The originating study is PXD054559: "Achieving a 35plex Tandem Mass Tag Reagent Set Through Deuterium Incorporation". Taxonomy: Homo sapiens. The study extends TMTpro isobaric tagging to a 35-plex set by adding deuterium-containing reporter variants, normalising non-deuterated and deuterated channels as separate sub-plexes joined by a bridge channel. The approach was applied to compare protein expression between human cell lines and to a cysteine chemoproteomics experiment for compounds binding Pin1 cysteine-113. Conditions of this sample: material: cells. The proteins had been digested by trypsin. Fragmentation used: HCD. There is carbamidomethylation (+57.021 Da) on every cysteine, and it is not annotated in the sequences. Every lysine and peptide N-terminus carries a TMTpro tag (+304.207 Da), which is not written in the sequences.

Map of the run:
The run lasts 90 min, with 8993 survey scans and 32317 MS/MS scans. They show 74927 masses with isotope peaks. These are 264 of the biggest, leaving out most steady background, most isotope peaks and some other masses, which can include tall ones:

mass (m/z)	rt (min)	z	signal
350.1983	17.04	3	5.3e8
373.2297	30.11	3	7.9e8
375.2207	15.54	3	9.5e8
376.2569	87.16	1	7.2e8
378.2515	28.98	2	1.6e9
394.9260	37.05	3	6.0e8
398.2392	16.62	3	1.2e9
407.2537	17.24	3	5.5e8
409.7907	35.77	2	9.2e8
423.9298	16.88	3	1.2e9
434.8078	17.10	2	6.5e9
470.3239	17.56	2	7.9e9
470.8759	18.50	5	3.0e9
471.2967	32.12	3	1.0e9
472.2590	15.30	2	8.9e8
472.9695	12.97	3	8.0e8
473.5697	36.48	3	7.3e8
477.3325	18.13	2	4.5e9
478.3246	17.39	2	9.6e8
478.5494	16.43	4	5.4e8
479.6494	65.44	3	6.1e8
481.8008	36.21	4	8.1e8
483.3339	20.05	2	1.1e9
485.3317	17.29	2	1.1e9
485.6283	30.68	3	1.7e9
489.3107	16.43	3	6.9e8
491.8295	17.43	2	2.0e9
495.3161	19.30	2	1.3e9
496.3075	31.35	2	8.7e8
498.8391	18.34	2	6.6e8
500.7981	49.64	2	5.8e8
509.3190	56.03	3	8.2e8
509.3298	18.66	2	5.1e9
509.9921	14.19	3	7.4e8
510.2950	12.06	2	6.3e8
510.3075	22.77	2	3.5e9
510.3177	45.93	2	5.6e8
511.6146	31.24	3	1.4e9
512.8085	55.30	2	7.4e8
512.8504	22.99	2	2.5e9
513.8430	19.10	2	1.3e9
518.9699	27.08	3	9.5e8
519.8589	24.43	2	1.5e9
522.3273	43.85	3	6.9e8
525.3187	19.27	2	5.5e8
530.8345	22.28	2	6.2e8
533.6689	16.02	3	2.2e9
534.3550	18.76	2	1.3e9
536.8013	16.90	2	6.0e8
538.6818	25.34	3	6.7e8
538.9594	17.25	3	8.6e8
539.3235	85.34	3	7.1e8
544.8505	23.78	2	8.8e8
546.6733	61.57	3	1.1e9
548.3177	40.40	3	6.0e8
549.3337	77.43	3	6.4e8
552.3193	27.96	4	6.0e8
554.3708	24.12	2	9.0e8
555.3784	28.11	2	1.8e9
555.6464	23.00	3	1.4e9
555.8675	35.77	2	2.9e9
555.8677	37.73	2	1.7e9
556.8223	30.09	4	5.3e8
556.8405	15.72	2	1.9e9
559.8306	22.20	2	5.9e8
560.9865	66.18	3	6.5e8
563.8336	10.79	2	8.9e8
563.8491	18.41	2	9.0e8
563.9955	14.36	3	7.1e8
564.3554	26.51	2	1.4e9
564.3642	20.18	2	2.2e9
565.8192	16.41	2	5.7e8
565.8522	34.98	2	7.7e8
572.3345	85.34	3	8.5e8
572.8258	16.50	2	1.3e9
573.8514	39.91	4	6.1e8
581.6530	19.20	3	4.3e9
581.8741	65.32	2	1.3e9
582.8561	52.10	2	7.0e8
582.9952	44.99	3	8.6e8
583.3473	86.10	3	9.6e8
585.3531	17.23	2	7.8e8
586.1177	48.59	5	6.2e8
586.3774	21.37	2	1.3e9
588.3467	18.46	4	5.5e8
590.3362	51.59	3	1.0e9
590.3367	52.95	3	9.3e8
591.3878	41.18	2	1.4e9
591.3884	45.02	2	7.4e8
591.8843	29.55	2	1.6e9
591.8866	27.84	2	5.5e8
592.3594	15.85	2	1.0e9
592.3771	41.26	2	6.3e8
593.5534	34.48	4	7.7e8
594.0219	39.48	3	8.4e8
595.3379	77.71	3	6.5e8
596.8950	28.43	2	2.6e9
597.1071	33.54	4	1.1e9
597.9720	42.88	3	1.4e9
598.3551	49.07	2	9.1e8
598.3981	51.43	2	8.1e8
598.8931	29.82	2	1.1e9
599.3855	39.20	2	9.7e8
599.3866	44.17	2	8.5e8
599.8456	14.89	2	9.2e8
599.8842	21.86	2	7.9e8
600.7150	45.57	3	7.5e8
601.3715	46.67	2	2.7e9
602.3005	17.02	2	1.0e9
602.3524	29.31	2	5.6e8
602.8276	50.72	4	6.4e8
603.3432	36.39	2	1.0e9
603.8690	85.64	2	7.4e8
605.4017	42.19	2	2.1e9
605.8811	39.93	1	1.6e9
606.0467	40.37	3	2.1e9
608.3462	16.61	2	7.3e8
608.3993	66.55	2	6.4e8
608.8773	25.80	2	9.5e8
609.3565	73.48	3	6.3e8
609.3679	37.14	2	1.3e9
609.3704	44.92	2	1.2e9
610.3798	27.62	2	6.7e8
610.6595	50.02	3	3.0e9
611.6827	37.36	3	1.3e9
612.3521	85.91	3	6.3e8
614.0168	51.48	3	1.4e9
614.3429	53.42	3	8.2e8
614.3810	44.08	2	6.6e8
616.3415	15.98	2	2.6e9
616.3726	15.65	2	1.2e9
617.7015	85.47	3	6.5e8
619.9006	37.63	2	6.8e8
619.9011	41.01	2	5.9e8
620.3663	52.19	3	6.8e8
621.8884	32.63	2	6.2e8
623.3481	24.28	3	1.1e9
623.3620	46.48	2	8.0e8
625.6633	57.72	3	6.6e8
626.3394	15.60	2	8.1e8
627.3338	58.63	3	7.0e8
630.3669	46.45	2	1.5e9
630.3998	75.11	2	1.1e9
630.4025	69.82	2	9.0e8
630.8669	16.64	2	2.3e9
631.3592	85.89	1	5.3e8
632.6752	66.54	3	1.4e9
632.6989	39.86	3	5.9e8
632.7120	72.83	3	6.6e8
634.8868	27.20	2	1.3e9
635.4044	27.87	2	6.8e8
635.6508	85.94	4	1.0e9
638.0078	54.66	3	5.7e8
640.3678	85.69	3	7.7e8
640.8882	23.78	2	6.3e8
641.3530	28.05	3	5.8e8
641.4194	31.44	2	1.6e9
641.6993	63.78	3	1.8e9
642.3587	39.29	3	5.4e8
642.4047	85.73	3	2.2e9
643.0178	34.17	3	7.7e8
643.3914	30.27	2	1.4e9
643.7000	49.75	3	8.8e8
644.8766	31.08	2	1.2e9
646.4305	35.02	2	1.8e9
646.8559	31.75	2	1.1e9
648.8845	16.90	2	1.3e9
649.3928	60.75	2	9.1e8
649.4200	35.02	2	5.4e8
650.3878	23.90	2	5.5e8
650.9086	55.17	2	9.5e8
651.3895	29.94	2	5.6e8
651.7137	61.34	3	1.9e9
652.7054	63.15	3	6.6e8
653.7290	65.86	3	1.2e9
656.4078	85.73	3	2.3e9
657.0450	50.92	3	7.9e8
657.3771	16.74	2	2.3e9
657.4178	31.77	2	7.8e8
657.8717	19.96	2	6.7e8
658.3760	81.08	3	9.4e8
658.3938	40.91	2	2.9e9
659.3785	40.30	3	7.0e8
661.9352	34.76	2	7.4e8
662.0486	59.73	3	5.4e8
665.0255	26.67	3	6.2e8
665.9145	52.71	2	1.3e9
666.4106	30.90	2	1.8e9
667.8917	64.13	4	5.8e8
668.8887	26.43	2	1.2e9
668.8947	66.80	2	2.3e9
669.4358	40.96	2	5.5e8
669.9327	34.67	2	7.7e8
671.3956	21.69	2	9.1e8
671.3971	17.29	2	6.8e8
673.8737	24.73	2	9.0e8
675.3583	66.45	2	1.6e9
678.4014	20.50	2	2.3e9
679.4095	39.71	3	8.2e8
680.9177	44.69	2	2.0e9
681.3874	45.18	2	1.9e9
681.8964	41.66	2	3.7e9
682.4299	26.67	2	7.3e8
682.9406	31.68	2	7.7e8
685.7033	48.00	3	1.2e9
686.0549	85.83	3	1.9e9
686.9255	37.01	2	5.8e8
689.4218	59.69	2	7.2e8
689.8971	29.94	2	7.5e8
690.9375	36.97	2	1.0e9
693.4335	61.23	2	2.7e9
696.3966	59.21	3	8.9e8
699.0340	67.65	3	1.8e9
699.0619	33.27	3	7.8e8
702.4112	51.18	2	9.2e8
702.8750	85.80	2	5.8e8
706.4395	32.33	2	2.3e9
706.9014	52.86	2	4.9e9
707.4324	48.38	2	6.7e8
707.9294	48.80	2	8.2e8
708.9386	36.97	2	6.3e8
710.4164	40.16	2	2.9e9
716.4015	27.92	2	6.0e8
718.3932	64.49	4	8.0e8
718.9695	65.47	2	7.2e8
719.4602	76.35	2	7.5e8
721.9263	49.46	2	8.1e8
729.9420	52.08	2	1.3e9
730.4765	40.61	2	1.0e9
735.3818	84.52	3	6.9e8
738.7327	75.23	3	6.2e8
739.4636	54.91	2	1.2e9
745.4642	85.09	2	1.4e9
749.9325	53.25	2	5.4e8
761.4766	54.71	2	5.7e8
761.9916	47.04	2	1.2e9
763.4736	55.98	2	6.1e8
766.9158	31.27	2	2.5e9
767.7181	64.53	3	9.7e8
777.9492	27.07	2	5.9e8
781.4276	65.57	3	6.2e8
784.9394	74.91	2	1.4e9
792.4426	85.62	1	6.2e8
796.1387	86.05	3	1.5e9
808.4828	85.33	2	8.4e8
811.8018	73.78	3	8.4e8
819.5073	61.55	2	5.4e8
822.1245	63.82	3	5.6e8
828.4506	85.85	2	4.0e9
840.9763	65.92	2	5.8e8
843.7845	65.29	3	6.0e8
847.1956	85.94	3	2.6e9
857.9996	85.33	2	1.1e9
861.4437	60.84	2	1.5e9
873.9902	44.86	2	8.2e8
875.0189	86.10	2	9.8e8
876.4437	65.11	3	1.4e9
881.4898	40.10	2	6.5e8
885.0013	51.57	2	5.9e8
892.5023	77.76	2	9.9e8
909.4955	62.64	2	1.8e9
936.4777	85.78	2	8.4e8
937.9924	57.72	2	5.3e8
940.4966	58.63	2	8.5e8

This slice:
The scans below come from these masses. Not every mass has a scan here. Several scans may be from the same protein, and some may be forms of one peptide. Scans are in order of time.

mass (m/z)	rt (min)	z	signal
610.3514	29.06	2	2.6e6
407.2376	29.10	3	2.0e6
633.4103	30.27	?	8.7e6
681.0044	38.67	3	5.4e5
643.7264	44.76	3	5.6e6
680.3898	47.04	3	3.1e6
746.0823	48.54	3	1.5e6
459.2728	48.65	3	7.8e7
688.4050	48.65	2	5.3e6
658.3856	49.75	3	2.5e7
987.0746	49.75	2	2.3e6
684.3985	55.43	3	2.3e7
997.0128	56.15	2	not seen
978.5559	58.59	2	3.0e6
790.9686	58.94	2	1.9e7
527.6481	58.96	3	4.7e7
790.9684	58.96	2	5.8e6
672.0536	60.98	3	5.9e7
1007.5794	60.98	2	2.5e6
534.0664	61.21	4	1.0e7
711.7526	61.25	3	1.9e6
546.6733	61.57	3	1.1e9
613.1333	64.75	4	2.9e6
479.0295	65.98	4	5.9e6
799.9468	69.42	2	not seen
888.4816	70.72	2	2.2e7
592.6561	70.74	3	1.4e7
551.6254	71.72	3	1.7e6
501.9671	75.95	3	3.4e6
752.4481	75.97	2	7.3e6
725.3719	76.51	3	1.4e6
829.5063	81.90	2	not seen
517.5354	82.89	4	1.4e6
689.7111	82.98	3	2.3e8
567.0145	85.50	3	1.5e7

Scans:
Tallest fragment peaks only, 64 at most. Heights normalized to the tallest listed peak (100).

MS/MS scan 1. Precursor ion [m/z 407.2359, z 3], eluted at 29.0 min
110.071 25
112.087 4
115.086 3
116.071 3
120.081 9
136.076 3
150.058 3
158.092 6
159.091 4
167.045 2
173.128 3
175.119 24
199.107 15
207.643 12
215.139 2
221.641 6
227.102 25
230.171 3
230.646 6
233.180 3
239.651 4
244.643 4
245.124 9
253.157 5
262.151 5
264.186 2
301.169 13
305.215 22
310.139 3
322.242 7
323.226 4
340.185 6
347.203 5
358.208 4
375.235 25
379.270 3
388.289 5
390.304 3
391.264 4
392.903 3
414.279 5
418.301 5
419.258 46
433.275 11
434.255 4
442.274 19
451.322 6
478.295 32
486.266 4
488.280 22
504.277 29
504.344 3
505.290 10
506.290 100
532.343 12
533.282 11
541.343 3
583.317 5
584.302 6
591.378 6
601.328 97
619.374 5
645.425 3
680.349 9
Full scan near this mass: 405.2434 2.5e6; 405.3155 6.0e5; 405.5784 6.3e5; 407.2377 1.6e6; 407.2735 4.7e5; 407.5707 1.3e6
Leading candidate: NSLPELSR
How sure: 99%
Source protein: Cysteine and histidine-rich domain-containing protein 1 (CHORDC1, Q9UHD1)
Peak annotations:
| m/z | ion |
|---|---|
| 175.12 | y1 |
| 262.15 | y2 |
| 375.24 | y3 |
| 504.28 | y4 |
| 601.33 | y5 |
| 301.17 | y5²⁺ |
| 419.26 | b1 |
| 506.29 | b2 |
| 619.37 | b3 |
| 158.09 | y1-NH3 |
| 245.12 | y2-NH3 |
| 358.21 | y3-NH3 |
| 486.27 | y4-H2O |
| 583.32 | y5-H2O |
| 584.30 | y5-NH3 |
| 488.28 | b2-H2O |
| 391.26 | a1 |
| 478.30 | a2 |
| 591.38 | a3 |
| 199.11 | int. PE-CO |
| 227.10 | int. PE |
| 340.19 | int. LPE |
| 112.09 | imm(R-NH3) |
| 305.22 | tag ion |

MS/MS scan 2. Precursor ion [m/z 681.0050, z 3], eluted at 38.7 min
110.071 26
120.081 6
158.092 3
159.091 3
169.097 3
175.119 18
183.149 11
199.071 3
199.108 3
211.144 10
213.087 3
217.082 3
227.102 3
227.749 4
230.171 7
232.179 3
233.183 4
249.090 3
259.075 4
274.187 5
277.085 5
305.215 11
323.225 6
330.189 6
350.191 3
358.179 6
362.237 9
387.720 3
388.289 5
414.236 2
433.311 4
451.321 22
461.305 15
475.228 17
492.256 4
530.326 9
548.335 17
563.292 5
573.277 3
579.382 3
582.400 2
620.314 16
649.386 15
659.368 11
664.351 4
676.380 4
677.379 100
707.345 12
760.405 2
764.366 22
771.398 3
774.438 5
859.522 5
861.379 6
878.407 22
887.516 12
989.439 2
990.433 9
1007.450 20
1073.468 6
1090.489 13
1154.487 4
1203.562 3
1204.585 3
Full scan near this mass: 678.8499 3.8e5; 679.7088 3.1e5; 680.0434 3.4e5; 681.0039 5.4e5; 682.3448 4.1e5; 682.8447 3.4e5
Leading candidate: GVSEPLM[Oxidation]ENGSGAW[Dioxidation]VR
How sure: 90%
Source protein: Lysosomal alpha-mannosidase (MAN2B1, O00754)
Peak annotations:
| m/z | ion |
|---|---|
| 175.12 | y1 |
| 274.19 | y2 |
| 492.26 | y3 |
| 563.29 | y4 |
| 620.31 | y5 |
| 707.35 | y6 |
| 764.37 | y7 |
| 878.41 | y8 |
| 1007.45 | y9 |
| 1154.49 | y10 |
| 362.24 | b1 |
| 461.31 | b2 |
| 548.34 | b3 |
| 677.38 | b4 |
| 774.44 | b5 |
| 887.52 | b6 |
| 158.09 | y1-NH3 |
| 475.23 | y3-NH3 |
| 861.38 | y8-NH3 |
| 989.44 | y9-H2O |
| 990.43 | y9-NH3 |
| 1090.49 | y10-CH4SO |
| 530.33 | b3-H2O |
| 659.37 | b4-H2O |
| 433.31 | a2 |
| 649.39 | a4 |
| 859.52 | a6 |
| 183.15 | int. PL-CO |
| 199.07 | int. SE-H2O |
| 199.11 | int. EP-CO |
| 211.14 | int. PL |
| 217.08 | int. SE |
| 227.10 | int. EP |
| 249.09 | int. M[Oxidation]E-CO |
| 259.08 | int. M[Oxidation]E-H2O |
| 277.09 | int. M[Oxidation]E |
| 358.18 | int. PLM[Oxidation] |
| 159.09 | imm(W) |
| 305.22 | tag ion |

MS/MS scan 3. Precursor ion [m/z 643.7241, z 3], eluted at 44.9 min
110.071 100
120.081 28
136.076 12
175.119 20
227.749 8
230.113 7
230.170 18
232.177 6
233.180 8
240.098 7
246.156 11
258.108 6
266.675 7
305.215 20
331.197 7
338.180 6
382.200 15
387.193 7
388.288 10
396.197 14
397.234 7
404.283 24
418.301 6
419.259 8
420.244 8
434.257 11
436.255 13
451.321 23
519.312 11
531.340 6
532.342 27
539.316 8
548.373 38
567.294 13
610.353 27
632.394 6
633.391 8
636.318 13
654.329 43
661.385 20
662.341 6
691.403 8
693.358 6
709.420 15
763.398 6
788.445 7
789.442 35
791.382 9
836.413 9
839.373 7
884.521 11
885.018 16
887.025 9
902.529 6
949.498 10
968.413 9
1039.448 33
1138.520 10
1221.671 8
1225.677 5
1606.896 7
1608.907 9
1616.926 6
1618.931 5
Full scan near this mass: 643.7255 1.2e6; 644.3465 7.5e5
Leading candidate: ELCELKPK
How sure: 70%
Other possibilities: something else (30%)
Source protein: Cysteine and histidine-rich domain-containing protein 1 (CHORDC1, Q9UHD1), if the peptide is right
Peak annotations:
| m/z | ion |
|---|---|
| 451.32 | y1 |
| 548.37 | y2 |
| 434.26 | b1 |
| 836.41 | b4 |
| 949.50 | b5 |
| 691.40 | b6²⁺ |
| 305.22 | tag ion |

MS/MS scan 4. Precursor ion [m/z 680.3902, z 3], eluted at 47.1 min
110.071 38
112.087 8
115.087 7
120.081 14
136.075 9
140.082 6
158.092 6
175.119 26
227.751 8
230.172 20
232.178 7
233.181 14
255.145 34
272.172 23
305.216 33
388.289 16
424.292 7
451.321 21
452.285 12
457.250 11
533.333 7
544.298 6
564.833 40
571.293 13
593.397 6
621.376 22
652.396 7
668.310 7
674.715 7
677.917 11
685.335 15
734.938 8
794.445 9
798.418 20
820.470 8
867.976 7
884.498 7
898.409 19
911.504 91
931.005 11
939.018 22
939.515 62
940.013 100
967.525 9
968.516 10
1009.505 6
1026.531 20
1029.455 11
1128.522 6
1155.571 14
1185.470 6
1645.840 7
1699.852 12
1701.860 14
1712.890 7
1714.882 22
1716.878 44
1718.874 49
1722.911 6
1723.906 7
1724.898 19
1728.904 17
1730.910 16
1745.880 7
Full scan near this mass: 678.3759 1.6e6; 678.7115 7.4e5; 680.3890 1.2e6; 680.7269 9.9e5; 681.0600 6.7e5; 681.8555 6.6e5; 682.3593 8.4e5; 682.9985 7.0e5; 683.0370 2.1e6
Leading candidate: FKEDLLNNGQPR
How sure: 99%
Source protein: Palladin (PALLD, Q8WX93)
Peak annotations:
| m/z | ion |
|---|---|
| 175.12 | y1 |
| 272.17 | y2 |
| 457.25 | y4 |
| 571.29 | y5 |
| 685.34 | y6 |
| 798.42 | y7 |
| 911.50 | y8 |
| 1026.53 | y9 |
| 1155.57 | y10 |
| 794.45 | y11²⁺ |
| 452.29 | b1 |
| 564.83 | b4²⁺ |
| 621.38 | b5²⁺ |
| 677.92 | b6²⁺ |
| 734.94 | b7²⁺ |
| 820.47 | b9²⁺ |
| 884.50 | b10²⁺ |
| 158.09 | y1-NH3 |
| 255.15 | y2-NH3 |
| 668.31 | y6-NH3 |
| 1009.51 | y9-NH3 |
| 424.29 | a1 |
| 674.72 | parent-NH3³⁺ |
| 112.09 | imm(R-NH3) |
| 120.08 | imm(F) |
| 305.22 | tag ion |

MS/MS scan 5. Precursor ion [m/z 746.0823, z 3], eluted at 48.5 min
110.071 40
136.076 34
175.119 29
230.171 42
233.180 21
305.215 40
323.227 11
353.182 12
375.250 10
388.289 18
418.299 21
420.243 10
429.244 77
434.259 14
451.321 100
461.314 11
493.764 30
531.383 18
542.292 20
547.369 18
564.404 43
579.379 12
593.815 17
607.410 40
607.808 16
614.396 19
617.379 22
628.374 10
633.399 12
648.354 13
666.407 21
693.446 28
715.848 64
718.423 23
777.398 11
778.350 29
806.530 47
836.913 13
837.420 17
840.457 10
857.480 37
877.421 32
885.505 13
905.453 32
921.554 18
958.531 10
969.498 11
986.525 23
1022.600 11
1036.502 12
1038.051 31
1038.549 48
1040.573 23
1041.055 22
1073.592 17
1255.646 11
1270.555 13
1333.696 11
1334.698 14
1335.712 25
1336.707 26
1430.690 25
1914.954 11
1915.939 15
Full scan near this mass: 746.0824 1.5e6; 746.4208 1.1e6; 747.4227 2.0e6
Leading candidate: RPSPDEPMTN[Deamidated]LELK
How sure: 90%
Source protein: Cysteine and histidine-rich domain-containing protein 1 (CHORDC1, Q9UHD1)
Peak annotations:
| m/z | ion |
|---|---|
| 451.32 | y1 |
| 564.40 | y2 |
| 693.45 | y3 |
| 806.53 | y4 |
| 921.55 | y5 |
| 1022.60 | y6 |
| 461.31 | b1 |
| 857.48 | b5 |
| 429.24 | b5²⁺ |
| 986.53 | b6 |
| 493.76 | b6²⁺ |
| 542.29 | b7²⁺ |
| 607.81 | b8²⁺ |
| 1430.69 | b10 |
| 715.85 | b10²⁺ |
| 836.91 | b12²⁺ |
| 628.37 | b3-NH3 |
| 840.46 | b5-NH3 |
| 420.24 | b5-H2O²⁺ |
| 969.50 | b6-NH3 |
| 958.53 | a6 |
| 305.22 | tag ion |
| 837.42 | b12²⁺ 13C |

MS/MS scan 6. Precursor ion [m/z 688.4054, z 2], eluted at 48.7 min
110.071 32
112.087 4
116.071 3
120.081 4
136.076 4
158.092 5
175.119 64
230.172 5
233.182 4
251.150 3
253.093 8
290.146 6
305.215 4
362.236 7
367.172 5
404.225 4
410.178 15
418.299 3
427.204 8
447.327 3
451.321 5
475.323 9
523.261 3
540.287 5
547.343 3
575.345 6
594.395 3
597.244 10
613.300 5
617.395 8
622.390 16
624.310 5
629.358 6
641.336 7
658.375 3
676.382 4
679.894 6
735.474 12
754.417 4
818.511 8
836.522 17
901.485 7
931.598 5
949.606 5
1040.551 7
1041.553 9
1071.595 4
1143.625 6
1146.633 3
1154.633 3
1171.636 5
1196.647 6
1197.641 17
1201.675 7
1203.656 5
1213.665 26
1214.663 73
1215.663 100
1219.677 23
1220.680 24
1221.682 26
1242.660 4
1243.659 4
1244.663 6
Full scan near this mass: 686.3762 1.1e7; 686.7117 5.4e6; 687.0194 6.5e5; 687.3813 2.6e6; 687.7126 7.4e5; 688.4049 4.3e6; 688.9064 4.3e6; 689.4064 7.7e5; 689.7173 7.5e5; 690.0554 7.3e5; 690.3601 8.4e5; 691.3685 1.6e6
Leading candidate: GLFITIHDR
How sure: 99%
Source protein: NADP-dependent malic enzyme (ME1, P48163)
Peak annotations:
| m/z | ion |
|---|---|
| 175.12 | y1 |
| 290.15 | y2 |
| 427.20 | y3 |
| 540.29 | y4 |
| 641.34 | y5 |
| 754.42 | y6 |
| 901.49 | y7 |
| 362.24 | b1 |
| 475.32 | b2 |
| 622.39 | b3 |
| 735.47 | b4 |
| 836.52 | b5 |
| 949.61 | b6 |
| 1201.68 | b8 |
| 158.09 | y1-NH3 |
| 410.18 | y3-NH3 |
| 523.26 | y4-NH3 |
| 624.31 | y5-NH3 |
| 818.51 | b5-H2O |
| 931.60 | b6-H2O |
| 447.33 | a2 |
| 594.40 | a3 |
| 679.89 | parent-NH3²⁺ |
| 110.07 | imm(H) |
| 112.09 | imm(R-NH3) |
| 120.08 | imm(F) |
| 305.22 | tag ion |

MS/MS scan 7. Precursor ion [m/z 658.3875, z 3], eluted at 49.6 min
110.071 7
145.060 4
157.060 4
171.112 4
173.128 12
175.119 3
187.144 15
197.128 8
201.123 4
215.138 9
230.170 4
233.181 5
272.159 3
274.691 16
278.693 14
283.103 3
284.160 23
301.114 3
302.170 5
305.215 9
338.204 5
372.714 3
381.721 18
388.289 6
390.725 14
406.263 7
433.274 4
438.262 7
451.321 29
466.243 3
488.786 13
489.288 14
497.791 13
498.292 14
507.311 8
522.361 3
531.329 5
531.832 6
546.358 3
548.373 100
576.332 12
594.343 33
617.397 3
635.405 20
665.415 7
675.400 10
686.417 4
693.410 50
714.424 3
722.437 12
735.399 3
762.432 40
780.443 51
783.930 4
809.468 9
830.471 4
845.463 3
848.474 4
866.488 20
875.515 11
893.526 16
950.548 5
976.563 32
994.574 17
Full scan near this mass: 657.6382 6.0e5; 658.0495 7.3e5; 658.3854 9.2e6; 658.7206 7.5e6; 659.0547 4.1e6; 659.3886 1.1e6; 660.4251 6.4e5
Leading candidate: TTSVSLTIGSSSPK
How sure: 99%
Source protein: Palladin (PALLD, Q8WX93)
Peak annotations:
| m/z | ion |
|---|---|
| 451.32 | y1 |
| 548.37 | y2 |
| 274.69 | y2²⁺ |
| 635.41 | y3 |
| 722.44 | y4 |
| 809.47 | y5 |
| 866.49 | y6 |
| 406.26 | b1 |
| 507.31 | b2 |
| 594.34 | b3 |
| 693.41 | b4 |
| 780.44 | b5 |
| 893.53 | b6 |
| 994.57 | b7 |
| 617.40 | y3-H2O |
| 848.47 | y6-H2O |
| 576.33 | b3-H2O |
| 675.40 | b4-H2O |
| 762.43 | b5-H2O |
| 875.52 | b6-H2O |
| 976.56 | b7-H2O |
| 665.42 | a4 |
| 145.06 | int. GS |
| 171.11 | int. IG |
| 173.13 | int. SL-CO |
| 187.14 | int. LT-CO |
| 197.13 | int. LT-H2O |
| 201.12 | int. SL |
| 215.14 | int. LT |
| 272.16 | int. TIG |
| 284.16 | int. SLT-H2O |
| 302.17 | int. SLT |
| 305.22 | tag ion |

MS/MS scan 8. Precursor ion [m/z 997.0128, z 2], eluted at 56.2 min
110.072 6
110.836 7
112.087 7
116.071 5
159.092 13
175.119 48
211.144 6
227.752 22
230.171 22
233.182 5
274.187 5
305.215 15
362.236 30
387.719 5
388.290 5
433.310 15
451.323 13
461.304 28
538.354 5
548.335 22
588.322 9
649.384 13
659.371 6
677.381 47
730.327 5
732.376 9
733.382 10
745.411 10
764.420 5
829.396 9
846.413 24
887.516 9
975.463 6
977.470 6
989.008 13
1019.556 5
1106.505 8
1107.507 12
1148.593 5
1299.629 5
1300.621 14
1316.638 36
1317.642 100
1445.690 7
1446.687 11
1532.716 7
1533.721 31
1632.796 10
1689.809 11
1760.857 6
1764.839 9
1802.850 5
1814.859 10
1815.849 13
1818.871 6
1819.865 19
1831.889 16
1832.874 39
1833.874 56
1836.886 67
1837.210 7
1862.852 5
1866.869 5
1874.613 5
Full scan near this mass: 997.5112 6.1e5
Relative to scan 2, this peptide measures about 47.98 Da lighter. The peaks in common include scan 2's b1, b2, b3, b4, b6, y1 and y2. Moved by the same mass: scan 2's y10 to 1106.51.
Leading candidate: GVSEPLMENGSGAWVR
How sure: 99%
Source protein: Lysosomal alpha-mannosidase (MAN2B1, O00754)
Peak annotations:
| m/z | ion |
|---|---|
| 175.12 | y1 |
| 274.19 | y2 |
| 588.32 | y5 |
| 732.38 | y7 |
| 846.41 | y8 |
| 975.46 | y9 |
| 1106.51 | y10 |
| 1316.64 | y12 |
| 1445.69 | y13 |
| 1532.72 | y14 |
| 362.24 | b1 |
| 461.30 | b2 |
| 548.34 | b3 |
| 677.38 | b4 |
| 887.52 | b6 |
| 829.40 | y8-NH3 |
| 659.37 | b4-H2O |
| 433.31 | a2 |
| 649.38 | a4 |
| 112.09 | imm(R-NH3) |
| 159.09 | imm(W) |
| 305.22 | tag ion |
| 1446.69 | y13 13C |

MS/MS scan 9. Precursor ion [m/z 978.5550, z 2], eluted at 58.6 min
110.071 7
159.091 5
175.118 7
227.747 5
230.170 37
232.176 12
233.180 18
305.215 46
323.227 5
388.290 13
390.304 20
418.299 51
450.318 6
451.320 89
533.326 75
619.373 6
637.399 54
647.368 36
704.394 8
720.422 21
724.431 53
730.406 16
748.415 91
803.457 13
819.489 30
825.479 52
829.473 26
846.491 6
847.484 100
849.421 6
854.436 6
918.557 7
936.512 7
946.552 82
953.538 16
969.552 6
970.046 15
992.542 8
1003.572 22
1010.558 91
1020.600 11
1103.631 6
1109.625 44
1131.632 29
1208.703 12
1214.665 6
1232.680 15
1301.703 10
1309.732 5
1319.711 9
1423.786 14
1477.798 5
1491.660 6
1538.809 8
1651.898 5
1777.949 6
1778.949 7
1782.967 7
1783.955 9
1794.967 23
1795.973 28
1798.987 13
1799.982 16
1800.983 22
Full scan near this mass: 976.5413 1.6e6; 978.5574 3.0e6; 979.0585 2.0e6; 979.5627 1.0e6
Leading candidate: LDNTVVGQTSWK
How sure: 99%
Source protein: Serine/threonine-protein kinase N2 (PKN2, Q16513) (or a close relative)
Peak annotations:
| m/z | ion |
|---|---|
| 451.32 | y1 |
| 637.40 | y2 |
| 724.43 | y3 |
| 825.48 | y4 |
| 953.54 | y5 |
| 1010.56 | y6 |
| 1109.63 | y7 |
| 1208.70 | y8 |
| 1309.73 | y9 |
| 1423.79 | y10 |
| 1538.81 | y11 |
| 418.30 | b1 |
| 533.33 | b2 |
| 647.37 | b3 |
| 748.42 | b4 |
| 847.48 | b5 |
| 946.55 | b6 |
| 1003.57 | b7 |
| 1131.63 | b8 |
| 1232.68 | b9 |
| 1319.71 | b10 |
| 936.51 | y5-NH3 |
| 992.54 | y6-H2O |
| 730.41 | b4-H2O |
| 829.47 | b5-H2O |
| 1214.67 | b9-H2O |
| 1301.70 | b10-H2O |
| 390.30 | a1 |
| 619.37 | a3 |
| 720.42 | a4 |
| 819.49 | a5 |
| 918.56 | a6 |
| 1103.63 | a8 |
| 969.55 | parent-H2O²⁺ |
| 970.05 | parent-NH3²⁺ |
| 159.09 | imm(W) |
| 305.22 | tag ion |

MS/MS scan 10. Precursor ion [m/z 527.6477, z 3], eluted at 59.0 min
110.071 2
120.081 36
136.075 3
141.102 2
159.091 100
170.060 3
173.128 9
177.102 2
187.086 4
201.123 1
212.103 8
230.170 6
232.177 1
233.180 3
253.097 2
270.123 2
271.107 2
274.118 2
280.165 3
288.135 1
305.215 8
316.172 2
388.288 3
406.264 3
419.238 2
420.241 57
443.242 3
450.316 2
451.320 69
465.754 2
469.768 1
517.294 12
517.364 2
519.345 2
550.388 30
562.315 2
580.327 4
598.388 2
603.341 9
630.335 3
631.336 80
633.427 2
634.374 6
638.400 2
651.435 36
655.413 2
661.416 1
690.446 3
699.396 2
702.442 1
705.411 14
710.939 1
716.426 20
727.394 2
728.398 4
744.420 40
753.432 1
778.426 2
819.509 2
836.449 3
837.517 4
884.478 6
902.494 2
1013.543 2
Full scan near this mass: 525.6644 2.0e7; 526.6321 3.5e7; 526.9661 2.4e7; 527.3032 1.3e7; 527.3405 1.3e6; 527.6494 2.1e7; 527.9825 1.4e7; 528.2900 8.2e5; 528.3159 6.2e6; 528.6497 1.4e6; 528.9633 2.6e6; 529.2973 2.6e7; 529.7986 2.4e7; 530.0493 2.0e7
Leading candidate: DPNLWTVK
How sure: 99%
Source protein: Transcription elongation factor SPT5 (SUPT5H, O00267)
Peak annotations:
| m/z | ion |
|---|---|
| 451.32 | y1 |
| 550.39 | y2 |
| 651.44 | y3 |
| 837.52 | y4 |
| 420.24 | b1 |
| 517.29 | b2 |
| 631.34 | b3 |
| 744.42 | b4 |
| 633.43 | y3-H2O |
| 819.51 | y4-H2O |
| 727.39 | b4-NH3 |
| 1013.54 | b6-H2O |
| 603.34 | a3 |
| 716.43 | a4 |
| 173.13 | int. TV-CO |
| 201.12 | int. TV |
| 212.10 | int. PN |
| 270.12 | int. WT-H2O |
| 288.14 | int. WT |
| 159.09 | imm(W) |
| 305.22 | tag ion |

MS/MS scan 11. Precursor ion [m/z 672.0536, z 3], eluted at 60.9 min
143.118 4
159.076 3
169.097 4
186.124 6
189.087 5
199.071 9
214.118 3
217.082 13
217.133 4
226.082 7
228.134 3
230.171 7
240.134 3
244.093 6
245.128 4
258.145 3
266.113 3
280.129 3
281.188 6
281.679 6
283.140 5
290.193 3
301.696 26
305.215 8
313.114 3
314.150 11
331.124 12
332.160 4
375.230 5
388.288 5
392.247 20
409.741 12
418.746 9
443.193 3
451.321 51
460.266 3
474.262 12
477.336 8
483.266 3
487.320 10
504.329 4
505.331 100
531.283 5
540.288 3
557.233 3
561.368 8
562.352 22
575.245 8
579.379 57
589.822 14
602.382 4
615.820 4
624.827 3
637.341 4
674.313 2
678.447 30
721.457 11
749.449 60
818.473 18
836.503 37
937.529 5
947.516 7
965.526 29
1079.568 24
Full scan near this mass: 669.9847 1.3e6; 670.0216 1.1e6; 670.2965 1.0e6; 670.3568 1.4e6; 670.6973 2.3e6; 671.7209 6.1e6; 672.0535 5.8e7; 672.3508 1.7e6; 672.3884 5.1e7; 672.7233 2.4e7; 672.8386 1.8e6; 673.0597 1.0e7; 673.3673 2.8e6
Leading candidate: SLPFSENVSAVQK
How sure: 99%
Source protein: Serine/threonine-protein kinase N2 (PKN2, Q16513)
Peak annotations:
| m/z | ion |
|---|---|
| 451.32 | y1 |
| 579.38 | y2 |
| 290.19 | y2²⁺ |
| 678.45 | y3 |
| 392.25 | b1 |
| 505.33 | b2 |
| 602.38 | b3 |
| 749.45 | b4 |
| 965.53 | b6 |
| 1079.57 | b7 |
| 561.37 | y2-H2O |
| 562.35 | y2-NH3 |
| 281.68 | y2-NH3²⁺ |
| 487.32 | b2-H2O |
| 818.47 | b5-H2O |
| 947.52 | b6-H2O |
| 477.34 | a2 |
| 721.46 | a4 |
| 937.53 | a6 |
| 159.08 | int. SA |
| 186.12 | int. NV-CO |
| 189.09 | int. SE-CO |
| 199.07 | int. SE-H2O |
| 214.12 | int. NV |
| 217.08 | int. SE |
| 217.13 | int. PF-CO |
| 226.08 | int. EN-H2O |
| 228.13 | int. VQ |
| 240.13 | int. VSA-H2O |
| 244.09 | int. EN |
| 245.13 | int. PF |
| 258.15 | int. VSA |
| 313.11 | int. SEN-H2O |
| 314.15 | int. PFS-H2O |
| 331.12 | int. SEN |
| 332.16 | int. PFS |
| 575.25 | int. PFSEN |
| 674.31 | int. PFSENV |
| 305.22 | tag ion |

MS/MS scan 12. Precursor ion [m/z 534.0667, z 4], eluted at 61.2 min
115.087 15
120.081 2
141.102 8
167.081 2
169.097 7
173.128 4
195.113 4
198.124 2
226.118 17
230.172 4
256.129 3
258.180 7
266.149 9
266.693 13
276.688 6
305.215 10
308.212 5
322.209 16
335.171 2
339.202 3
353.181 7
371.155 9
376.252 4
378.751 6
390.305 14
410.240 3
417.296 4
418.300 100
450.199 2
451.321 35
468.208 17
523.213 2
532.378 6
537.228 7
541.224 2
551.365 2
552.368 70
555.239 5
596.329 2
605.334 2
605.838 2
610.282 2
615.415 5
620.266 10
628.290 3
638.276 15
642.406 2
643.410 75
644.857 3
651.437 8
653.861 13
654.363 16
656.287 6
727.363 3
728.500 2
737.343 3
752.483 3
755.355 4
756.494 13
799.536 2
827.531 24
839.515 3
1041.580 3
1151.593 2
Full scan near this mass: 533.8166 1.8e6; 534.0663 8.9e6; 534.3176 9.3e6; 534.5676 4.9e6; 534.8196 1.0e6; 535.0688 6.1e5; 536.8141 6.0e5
Leading candidate: IPQLAPPASDSTVTK
How sure: 99%
Source protein: Serine/threonine-protein kinase N2 (PKN2, Q16513)
Peak annotations:
| m/z | ion |
|---|---|
| 451.32 | y1 |
| 552.37 | y2 |
| 276.69 | y2²⁺ |
| 651.44 | y3 |
| 752.48 | y4 |
| 839.52 | y5 |
| 1041.58 | y7 |
| 605.33 | y9²⁺ |
| 653.86 | y10²⁺ |
| 418.30 | b1 |
| 643.41 | b3 |
| 756.49 | b4 |
| 827.53 | b5 |
| 596.33 | y9-H2O²⁺ |
| 644.86 | y10-H2O²⁺ |
| 390.31 | a1 |
| 615.42 | a3 |
| 728.50 | a4 |
| 799.54 | a5 |
| 141.10 | int. AP-CO |
| 169.10 | int. AP |
| 195.11 | int. PP |
| 198.12 | int. PQ-CO |
| 226.12 | int. PQ |
| 256.13 | int. PAS |
| 266.15 | int. APP |
| 339.20 | int. PQL |
| 353.18 | int. PPAS |
| 371.16 | int. PASD |
| 410.24 | int. PQLA |
| 468.21 | int. PPASD |
| 555.24 | int. PPASDS |
| 305.22 | tag ion |
| 605.84 | y9²⁺ 13C |
| 654.36 | y10²⁺ 13C |

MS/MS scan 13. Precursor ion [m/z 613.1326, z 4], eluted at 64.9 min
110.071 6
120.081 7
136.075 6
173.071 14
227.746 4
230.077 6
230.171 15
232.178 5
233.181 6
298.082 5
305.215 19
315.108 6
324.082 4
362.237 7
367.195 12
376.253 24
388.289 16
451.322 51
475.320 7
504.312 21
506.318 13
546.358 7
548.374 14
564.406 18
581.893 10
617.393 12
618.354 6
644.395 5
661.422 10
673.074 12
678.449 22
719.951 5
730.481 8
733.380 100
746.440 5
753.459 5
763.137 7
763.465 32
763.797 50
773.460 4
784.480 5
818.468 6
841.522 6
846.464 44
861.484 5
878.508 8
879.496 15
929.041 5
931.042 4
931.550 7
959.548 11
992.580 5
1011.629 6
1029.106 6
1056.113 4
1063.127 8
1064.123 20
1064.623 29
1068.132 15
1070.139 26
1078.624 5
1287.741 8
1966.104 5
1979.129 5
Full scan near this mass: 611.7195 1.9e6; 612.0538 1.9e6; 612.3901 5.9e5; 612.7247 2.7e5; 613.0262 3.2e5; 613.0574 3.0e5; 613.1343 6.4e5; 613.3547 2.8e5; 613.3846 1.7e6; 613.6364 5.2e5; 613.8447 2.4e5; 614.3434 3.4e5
Leading candidate: GLAAIKFEGAIYRK
How sure: 99%
Source protein: Trifunctional purine biosynthetic protein adenosine-3 (GART, P22102)
Peak annotations:
| m/z | ion |
|---|---|
| 451.32 | y1 |
| 1011.63 | y6 |
| 506.32 | y6²⁺ |
| 1287.74 | y8 |
| 362.24 | b1 |
| 475.32 | b2 |
| 546.36 | b3 |
| 617.39 | b4 |
| 730.48 | b5 |
| 581.89 | b6²⁺ |
| 719.95 | b8²⁺ |
| 753.46 | y3-NH3 |
| 120.08 | imm(F) |
| 136.08 | imm(Y) |
| 305.22 | tag ion |

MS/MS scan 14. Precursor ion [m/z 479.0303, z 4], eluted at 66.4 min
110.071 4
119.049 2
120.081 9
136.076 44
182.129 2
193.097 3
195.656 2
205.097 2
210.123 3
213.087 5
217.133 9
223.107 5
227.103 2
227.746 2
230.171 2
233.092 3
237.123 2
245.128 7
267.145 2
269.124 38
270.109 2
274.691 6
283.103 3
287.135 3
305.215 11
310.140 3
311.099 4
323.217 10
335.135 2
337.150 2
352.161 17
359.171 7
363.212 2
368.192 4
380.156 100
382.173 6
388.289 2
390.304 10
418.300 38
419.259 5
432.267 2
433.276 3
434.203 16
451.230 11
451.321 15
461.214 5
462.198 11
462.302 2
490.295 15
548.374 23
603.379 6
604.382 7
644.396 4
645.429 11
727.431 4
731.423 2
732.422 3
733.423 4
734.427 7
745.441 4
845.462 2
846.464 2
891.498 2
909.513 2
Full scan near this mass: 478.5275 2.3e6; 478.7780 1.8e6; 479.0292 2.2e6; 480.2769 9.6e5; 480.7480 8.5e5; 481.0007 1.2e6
Leading candidate: IPETYPFNPPK isolated at M+2
How sure: 99%
Source protein: Ubiquitin-conjugating enzyme E2 K (UBE2K, P61086)
Peak annotations:
| m/z | ion |
|---|---|
| 451.32 | y1 |
| 548.37 | y2 |
| 274.69 | y2²⁺ |
| 645.43 | y3 |
| 323.22 | y3²⁺ |
| 418.30 | b1 |
| 644.40 | b3 |
| 745.44 | b4 |
| 727.43 | b4-H2O |
| 390.30 | a1 |
| 359.17 | int. PFN |
| 120.08 | imm(F) |
| 136.08 | imm(Y) |
| 305.22 | tag ion |

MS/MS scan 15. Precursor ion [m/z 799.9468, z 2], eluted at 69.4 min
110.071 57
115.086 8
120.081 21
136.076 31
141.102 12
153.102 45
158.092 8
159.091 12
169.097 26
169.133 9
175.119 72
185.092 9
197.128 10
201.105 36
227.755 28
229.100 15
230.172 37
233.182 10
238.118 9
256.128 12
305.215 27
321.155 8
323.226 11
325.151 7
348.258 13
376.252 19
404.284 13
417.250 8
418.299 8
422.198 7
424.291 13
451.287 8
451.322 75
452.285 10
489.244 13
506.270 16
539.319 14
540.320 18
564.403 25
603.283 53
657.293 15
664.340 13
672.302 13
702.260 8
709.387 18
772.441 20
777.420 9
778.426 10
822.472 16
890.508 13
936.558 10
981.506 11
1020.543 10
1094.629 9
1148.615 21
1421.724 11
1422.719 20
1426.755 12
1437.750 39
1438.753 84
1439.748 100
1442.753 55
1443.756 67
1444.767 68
Leading candidate: FQELLASPAYR
How sure: 99%
Source protein: Ribosome biogenesis protein SLX9 homolog (SLX9, Q9NSI2)
Peak annotations:
| m/z | ion |
|---|---|
| 175.12 | y1 |
| 506.27 | y4 |
| 664.34 | y6 |
| 777.42 | y7 |
| 890.51 | y8 |
| 452.29 | b1 |
| 709.39 | b3 |
| 822.47 | b4 |
| 158.09 | y1-NH3 |
| 321.16 | y2-NH3 |
| 489.24 | y4-NH3 |
| 424.29 | a1 |
| 120.08 | imm(F) |
| 136.08 | imm(Y) |
| 305.22 | tag ion |

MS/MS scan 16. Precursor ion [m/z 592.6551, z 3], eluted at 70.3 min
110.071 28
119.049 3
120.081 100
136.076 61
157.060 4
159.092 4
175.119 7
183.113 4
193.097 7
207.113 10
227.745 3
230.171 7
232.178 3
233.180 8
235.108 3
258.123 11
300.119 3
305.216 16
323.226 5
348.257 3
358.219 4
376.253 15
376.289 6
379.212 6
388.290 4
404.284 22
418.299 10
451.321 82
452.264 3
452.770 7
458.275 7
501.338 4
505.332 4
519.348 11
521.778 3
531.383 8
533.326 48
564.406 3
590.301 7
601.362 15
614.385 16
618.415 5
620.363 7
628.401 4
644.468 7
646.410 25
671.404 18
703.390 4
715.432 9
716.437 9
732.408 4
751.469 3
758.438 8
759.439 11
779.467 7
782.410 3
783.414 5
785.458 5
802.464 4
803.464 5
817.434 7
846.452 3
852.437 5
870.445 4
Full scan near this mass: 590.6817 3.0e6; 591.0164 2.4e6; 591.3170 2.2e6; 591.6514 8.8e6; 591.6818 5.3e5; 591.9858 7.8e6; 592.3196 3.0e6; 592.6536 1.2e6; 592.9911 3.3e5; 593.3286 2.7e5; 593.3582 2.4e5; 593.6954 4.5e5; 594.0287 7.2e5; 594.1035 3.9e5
Leading candidate: APQMNINIATWGR
How sure: 90%
Source protein: Serine/threonine-protein kinase N2 (PKN2, Q16513)
Peak annotations:
| m/z | ion |
|---|---|
| 175.12 | y1 |
| 590.30 | y5 |
| 703.39 | y6 |
| 817.43 | y7 |
| 376.25 | b1 |
| 601.36 | b3 |
| 732.41 | b4 |
| 846.45 | b5 |
| 348.26 | a1 |
| 159.09 | imm(W) |
| 305.22 | tag ion |

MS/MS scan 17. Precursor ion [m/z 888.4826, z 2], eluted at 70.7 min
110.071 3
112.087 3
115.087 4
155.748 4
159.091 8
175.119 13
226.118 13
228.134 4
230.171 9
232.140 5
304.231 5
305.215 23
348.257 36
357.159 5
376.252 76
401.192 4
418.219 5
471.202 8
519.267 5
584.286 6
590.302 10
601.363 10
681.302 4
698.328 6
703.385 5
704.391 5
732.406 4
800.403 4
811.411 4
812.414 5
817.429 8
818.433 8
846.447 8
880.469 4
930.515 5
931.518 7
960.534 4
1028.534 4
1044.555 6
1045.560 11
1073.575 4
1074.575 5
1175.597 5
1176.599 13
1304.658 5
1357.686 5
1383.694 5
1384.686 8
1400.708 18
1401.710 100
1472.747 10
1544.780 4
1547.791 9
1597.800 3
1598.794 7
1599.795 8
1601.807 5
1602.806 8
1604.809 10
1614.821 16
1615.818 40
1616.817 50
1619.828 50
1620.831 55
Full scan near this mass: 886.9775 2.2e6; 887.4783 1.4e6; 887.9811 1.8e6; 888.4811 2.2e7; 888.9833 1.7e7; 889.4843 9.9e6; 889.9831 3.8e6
The same neutral mass as scan 16, at another charge and at about the same time. The peaks in common include scan 16's b1, b3, b4, b5, y1, y5, y6 and y7.
Leading candidate: APQMNINIATWGR
How sure: 99%
Source protein: Serine/threonine-protein kinase N2 (PKN2, Q16513)
Peak annotations:
| m/z | ion |
|---|---|
| 175.12 | y1 |
| 232.14 | y2 |
| 418.22 | y3 |
| 519.27 | y4 |
| 590.30 | y5 |
| 703.39 | y6 |
| 817.43 | y7 |
| 930.52 | y8 |
| 1044.56 | y9 |
| 1175.60 | y10 |
| 1400.71 | y12 |
| 376.25 | b1 |
| 601.36 | b3 |
| 732.41 | b4 |
| 846.45 | b5 |
| 1073.58 | b7 |
| 401.19 | y3-NH3 |
| 800.40 | y7-NH3 |
| 1383.69 | y12-NH3 |
| 348.26 | a1 |
| 357.16 | int. PQM |
| 471.20 | int. PQMN |
| 584.29 | int. PQMNI |
| 698.33 | int. PQMNIN |
| 112.09 | imm(R-NH3) |
| 159.09 | imm(W) |
| 305.22 | tag ion |
| 818.43 | y7 13C |

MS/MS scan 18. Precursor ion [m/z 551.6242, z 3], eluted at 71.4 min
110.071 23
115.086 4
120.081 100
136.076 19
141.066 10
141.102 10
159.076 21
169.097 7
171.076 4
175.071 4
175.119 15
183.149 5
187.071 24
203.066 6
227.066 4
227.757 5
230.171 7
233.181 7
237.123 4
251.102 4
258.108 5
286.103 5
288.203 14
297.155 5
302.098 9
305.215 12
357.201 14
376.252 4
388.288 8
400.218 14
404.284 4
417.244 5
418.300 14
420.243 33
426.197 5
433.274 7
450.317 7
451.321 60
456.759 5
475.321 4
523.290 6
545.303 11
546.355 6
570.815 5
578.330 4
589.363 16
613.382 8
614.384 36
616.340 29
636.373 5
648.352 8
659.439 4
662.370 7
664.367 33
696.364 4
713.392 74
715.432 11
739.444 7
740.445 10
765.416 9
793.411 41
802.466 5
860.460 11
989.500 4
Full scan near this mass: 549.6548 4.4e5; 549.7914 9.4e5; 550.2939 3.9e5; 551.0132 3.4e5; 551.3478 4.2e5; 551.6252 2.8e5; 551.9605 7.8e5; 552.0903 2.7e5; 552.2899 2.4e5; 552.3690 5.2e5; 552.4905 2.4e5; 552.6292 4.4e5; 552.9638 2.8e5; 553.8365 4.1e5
Leading candidate: DMLEFPAQELR
How sure: 99%
Source protein: Transcription elongation factor SPT5 (SUPT5H, O00267)
Peak annotations:
| m/z | ion |
|---|---|
| 175.12 | y1 |
| 288.20 | y2 |
| 417.24 | y3 |
| 545.30 | y4 |
| 616.34 | y5 |
| 713.39 | y6 |
| 357.20 | y6²⁺ |
| 860.46 | y7 |
| 989.50 | y8 |
| 420.24 | b1 |
| 664.37 | b3 |
| 793.41 | b4 |
| 400.22 | y3-NH3 |
| 696.36 | y6-NH3 |
| 523.29 | a2 |
| 636.37 | a3 |
| 765.42 | a4 |
| 141.10 | int. PA-CO |
| 169.10 | int. PA |
| 258.11 | int. QE |
| 297.16 | int. PAQ |
| 426.20 | int. PAQE |
| 120.08 | imm(F) |
| 305.22 | tag ion |

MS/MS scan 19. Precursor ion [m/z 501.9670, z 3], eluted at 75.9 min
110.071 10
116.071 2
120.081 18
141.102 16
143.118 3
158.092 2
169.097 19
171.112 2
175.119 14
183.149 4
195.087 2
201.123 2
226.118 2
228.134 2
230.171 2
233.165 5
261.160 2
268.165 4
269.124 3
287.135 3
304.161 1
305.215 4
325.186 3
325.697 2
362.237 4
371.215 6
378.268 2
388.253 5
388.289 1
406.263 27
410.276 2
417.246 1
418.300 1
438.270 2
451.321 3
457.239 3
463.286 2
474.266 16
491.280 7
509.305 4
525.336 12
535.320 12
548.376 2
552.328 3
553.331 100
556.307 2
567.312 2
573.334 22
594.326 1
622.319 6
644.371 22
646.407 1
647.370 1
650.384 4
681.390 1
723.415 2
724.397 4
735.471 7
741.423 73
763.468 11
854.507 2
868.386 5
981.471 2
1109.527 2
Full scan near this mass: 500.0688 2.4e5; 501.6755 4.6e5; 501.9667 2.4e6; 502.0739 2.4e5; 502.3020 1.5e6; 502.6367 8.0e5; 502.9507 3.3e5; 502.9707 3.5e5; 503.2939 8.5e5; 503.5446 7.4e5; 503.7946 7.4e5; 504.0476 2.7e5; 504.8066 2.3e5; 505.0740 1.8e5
Leading candidate: TFPLPAVGLER
How sure: 99%
Source protein: Mitochondrial nucleoid-associated protein 1 (MTNAP1, Q9BSJ5)
Peak annotations:
| m/z | ion |
|---|---|
| 175.12 | y1 |
| 304.16 | y2 |
| 417.25 | y3 |
| 474.27 | y4 |
| 573.33 | y5 |
| 644.37 | y6 |
| 741.42 | y7 |
| 371.22 | y7²⁺ |
| 854.51 | y8 |
| 406.26 | b1 |
| 553.33 | b2 |
| 650.38 | b3 |
| 763.47 | b4 |
| 158.09 | y1-NH3 |
| 287.14 | y2-NH3 |
| 457.24 | y4-NH3 |
| 556.31 | y5-NH3 |
| 723.42 | y7-H2O |
| 724.40 | y7-NH3 |
| 535.32 | b2-H2O |
| 378.27 | a1 |
| 525.34 | a2 |
| 735.47 | a4 |
| 141.10 | int. PA-CO |
| 143.12 | int. AV-CO |
| 169.10 | int. PA |
| 171.11 | int. AV |
| 228.13 | int. AVG |
| 268.17 | int. PAV |
| 325.19 | int. PAVG |
| 438.27 | int. PAVGL |
| 567.31 | int. PAVGLE |
| 120.08 | imm(F) |
| 305.22 | tag ion |

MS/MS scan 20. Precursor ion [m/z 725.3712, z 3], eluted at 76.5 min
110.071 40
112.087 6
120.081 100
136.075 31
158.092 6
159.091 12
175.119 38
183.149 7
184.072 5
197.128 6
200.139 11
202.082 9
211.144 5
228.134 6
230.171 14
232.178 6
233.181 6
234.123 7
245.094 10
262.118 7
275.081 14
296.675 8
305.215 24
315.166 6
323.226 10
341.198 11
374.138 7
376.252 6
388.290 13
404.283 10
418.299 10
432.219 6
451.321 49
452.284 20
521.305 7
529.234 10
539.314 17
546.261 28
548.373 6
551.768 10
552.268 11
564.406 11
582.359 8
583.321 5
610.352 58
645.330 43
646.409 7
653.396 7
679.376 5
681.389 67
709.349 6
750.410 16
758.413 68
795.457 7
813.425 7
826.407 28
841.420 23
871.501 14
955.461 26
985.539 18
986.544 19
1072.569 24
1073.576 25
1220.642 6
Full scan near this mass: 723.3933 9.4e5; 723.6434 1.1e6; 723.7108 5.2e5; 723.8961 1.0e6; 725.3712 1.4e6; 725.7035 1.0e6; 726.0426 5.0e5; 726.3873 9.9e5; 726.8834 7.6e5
Leading candidate: FSAACNFSNILVNQER
How sure: 99%
Source protein: Endonuclease/exonuclease/phosphatase family domain-containing protein 1 (EEPD1, Q7L9B9)
Peak annotations:
| m/z | ion |
|---|---|
| 175.12 | y1 |
| 432.22 | y3 |
| 546.26 | y4 |
| 645.33 | y5 |
| 758.41 | y6 |
| 871.50 | y7 |
| 985.54 | y8 |
| 1072.57 | y9 |
| 452.28 | b1 |
| 539.31 | b2 |
| 610.35 | b3 |
| 681.39 | b4 |
| 841.42 | b5 |
| 955.46 | b6 |
| 158.09 | y1-NH3 |
| 529.23 | y4-NH3 |
| 521.31 | b2-H2O |
| 582.36 | a3 |
| 653.40 | a4 |
| 813.43 | a5 |
| 184.07 | int. SN-H2O |
| 200.14 | int. NI-CO |
| 202.08 | int. SN |
| 228.13 | int. NI |
| 234.12 | int. NF-CO |
| 262.12 | int. NF |
| 275.08 | int. CN |
| 315.17 | int. SNI |
| 112.09 | imm(R-NH3) |
| 120.08 | imm(F) |
| 305.22 | tag ion |
| 986.54 | y8 13C |
| 1073.58 | y9 13C |

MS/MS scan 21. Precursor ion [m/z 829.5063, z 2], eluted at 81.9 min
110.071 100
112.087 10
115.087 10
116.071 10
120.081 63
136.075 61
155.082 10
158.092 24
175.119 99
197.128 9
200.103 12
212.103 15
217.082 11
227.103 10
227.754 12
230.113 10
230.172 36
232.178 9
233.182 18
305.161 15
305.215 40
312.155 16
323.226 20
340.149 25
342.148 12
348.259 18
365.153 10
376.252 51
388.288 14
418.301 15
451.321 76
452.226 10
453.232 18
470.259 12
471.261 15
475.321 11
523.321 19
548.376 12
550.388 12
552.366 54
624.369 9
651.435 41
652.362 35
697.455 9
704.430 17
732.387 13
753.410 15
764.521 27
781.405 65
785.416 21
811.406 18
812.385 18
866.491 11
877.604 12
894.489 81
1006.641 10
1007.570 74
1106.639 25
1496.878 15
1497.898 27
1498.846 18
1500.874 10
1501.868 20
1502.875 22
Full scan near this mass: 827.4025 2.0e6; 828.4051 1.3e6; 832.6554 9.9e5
Leading candidate: AFEELLVTK
How sure: 99%
Source protein: snRNA-activating protein complex subunit 4 (SNAPC4, Q5SXM2)
Peak annotations:
| m/z | ion |
|---|---|
| 451.32 | y1 |
| 552.37 | y2 |
| 651.44 | y3 |
| 764.52 | y4 |
| 877.60 | y5 |
| 1006.64 | y6 |
| 376.25 | b1 |
| 523.32 | b2 |
| 652.36 | b3 |
| 781.41 | b4 |
| 894.49 | b5 |
| 1007.57 | b6 |
| 1106.64 | b7 |
| 348.26 | a1 |
| 624.37 | a3 |
| 753.41 | a4 |
| 866.49 | a5 |
| 120.08 | imm(F) |
| 305.22 | tag ion |

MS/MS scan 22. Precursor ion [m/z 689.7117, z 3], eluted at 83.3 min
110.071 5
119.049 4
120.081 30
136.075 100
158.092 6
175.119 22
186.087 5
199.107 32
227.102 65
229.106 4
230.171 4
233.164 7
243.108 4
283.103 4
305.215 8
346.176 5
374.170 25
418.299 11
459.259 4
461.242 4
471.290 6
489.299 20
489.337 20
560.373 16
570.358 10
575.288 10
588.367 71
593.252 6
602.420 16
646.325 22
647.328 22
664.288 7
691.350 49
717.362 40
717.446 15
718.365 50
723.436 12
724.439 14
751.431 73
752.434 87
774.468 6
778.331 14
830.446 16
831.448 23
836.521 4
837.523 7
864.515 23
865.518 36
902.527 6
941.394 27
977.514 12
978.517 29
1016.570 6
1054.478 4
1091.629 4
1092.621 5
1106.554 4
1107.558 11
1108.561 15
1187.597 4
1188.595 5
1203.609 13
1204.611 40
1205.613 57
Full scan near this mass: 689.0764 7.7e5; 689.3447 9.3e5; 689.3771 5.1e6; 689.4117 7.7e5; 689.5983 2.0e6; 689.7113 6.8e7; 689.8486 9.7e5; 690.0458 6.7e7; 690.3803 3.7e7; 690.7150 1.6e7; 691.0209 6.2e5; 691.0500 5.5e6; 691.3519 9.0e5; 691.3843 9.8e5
Leading candidate: PSVYIPEFIAANQSAR
How sure: 99%
Source protein: Inositol-3-phosphate synthase 1 (ISYNA1, Q9NPH2)
Peak annotations:
| m/z | ion |
|---|---|
| 175.12 | y1 |
| 461.24 | y4 |
| 575.29 | y5 |
| 646.33 | y6 |
| 717.36 | y7 |
| 830.45 | y8 |
| 977.51 | y9 |
| 1106.55 | y10 |
| 1203.61 | y11 |
| 489.30 | b2 |
| 588.37 | b3 |
| 751.43 | b4 |
| 864.52 | b5 |
| 158.09 | y1-NH3 |
| 471.29 | b2-H2O |
| 570.36 | b3-H2O |
| 560.37 | a3 |
| 723.44 | a4 |
| 836.52 | a5 |
| 374.17 | int. PEF |
| 120.08 | imm(F) |
| 136.08 | imm(Y) |
| 305.22 | tag ion |

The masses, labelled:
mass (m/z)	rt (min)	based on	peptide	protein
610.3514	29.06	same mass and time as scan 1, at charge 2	NSLPELSR	CHORDC1
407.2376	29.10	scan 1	NSLPELSR	CHORDC1
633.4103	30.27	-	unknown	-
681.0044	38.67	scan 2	GVSEPLM[Oxidation]ENGSGAW[Dioxidation]VR	MAN2B1
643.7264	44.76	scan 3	ELCELKPK (uncertain)	CHORDC1, if the peptide is right
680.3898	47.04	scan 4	FKEDLLNNGQPR	PALLD
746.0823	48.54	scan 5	RPSPDEPMTN[Deamidated]LELK	CHORDC1
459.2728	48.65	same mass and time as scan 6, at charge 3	GLFITIHDR	ME1
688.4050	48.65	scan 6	GLFITIHDR	ME1
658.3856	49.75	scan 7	TTSVSLTIGSSSPK	PALLD
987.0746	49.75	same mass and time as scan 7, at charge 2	TTSVSLTIGSSSPK	PALLD
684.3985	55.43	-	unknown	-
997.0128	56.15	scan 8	GVSEPLMENGSGAWVR	MAN2B1
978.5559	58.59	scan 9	LDNTVVGQTSWK	PKN2 (or a close relative)
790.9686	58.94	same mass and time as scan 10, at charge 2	DPNLWTVK	SUPT5H
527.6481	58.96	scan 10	DPNLWTVK	SUPT5H
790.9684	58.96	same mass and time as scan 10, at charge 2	DPNLWTVK	SUPT5H
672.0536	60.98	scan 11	SLPFSENVSAVQK	PKN2
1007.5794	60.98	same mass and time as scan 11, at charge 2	SLPFSENVSAVQK	PKN2
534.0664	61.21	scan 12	IPQLAPPASDSTVTK	PKN2
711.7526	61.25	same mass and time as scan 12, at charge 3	IPQLAPPASDSTVTK	PKN2
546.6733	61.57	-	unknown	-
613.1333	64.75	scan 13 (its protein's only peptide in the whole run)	GLAAIKFEGAIYRK	GART (rests on one peptide)
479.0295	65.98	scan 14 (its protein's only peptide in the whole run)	IPETYPFNPPK isolated at M+2	UBE2K (rests on one peptide)
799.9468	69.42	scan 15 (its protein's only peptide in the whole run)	FQELLASPAYR	SLX9 (rests on one peptide)
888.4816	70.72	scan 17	APQMNINIATWGR	PKN2
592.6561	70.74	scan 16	APQMNINIATWGR	PKN2
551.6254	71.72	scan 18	DMLEFPAQELR	SUPT5H
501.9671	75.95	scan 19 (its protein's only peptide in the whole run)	TFPLPAVGLER	MTNAP1 (rests on one peptide)
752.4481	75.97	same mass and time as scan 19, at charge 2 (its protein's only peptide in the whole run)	TFPLPAVGLER	MTNAP1 (rests on one peptide)
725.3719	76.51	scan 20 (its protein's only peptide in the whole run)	FSAACNFSNILVNQER	EEPD1 (rests on one peptide)
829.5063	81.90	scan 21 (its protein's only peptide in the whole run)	AFEELLVTK	SNAPC4 (rests on one peptide)
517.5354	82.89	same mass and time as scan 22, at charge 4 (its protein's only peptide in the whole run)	PSVYIPEFIAANQSAR	ISYNA1 (rests on one peptide)
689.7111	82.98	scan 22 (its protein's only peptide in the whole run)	PSVYIPEFIAANQSAR	ISYNA1 (rests on one peptide)
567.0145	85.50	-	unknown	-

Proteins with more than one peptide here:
- Scans 1 and 5: 2 peptides of Cysteine and histidine-rich domain-containing protein 1 (CHORDC1, Q9UHD1). These scans cover residues 108-121 and 249-256 of its 332 residues. Scan 3 may belong here too.
- Scans 4 and 7: 2 peptides of Palladin (PALLD, Q8WX93). These scans cover residues 390-403 and 914-925 of its 1383 residues.
- Scans 9, 11, 12, 16 and 17: 4 peptides of Serine/threonine-protein kinase N2 (PKN2, Q16513). These scans cover residues 21-33, 399-410, 507-519 and 551-565 of its 984 residues. 1 of the peptides could also come from a close relative.
- Scans 10 and 18: 2 peptides of Transcription elongation factor SPT5 (SUPT5H, O00267). These scans cover residues 176-183 and 459-469 of its 1087 residues.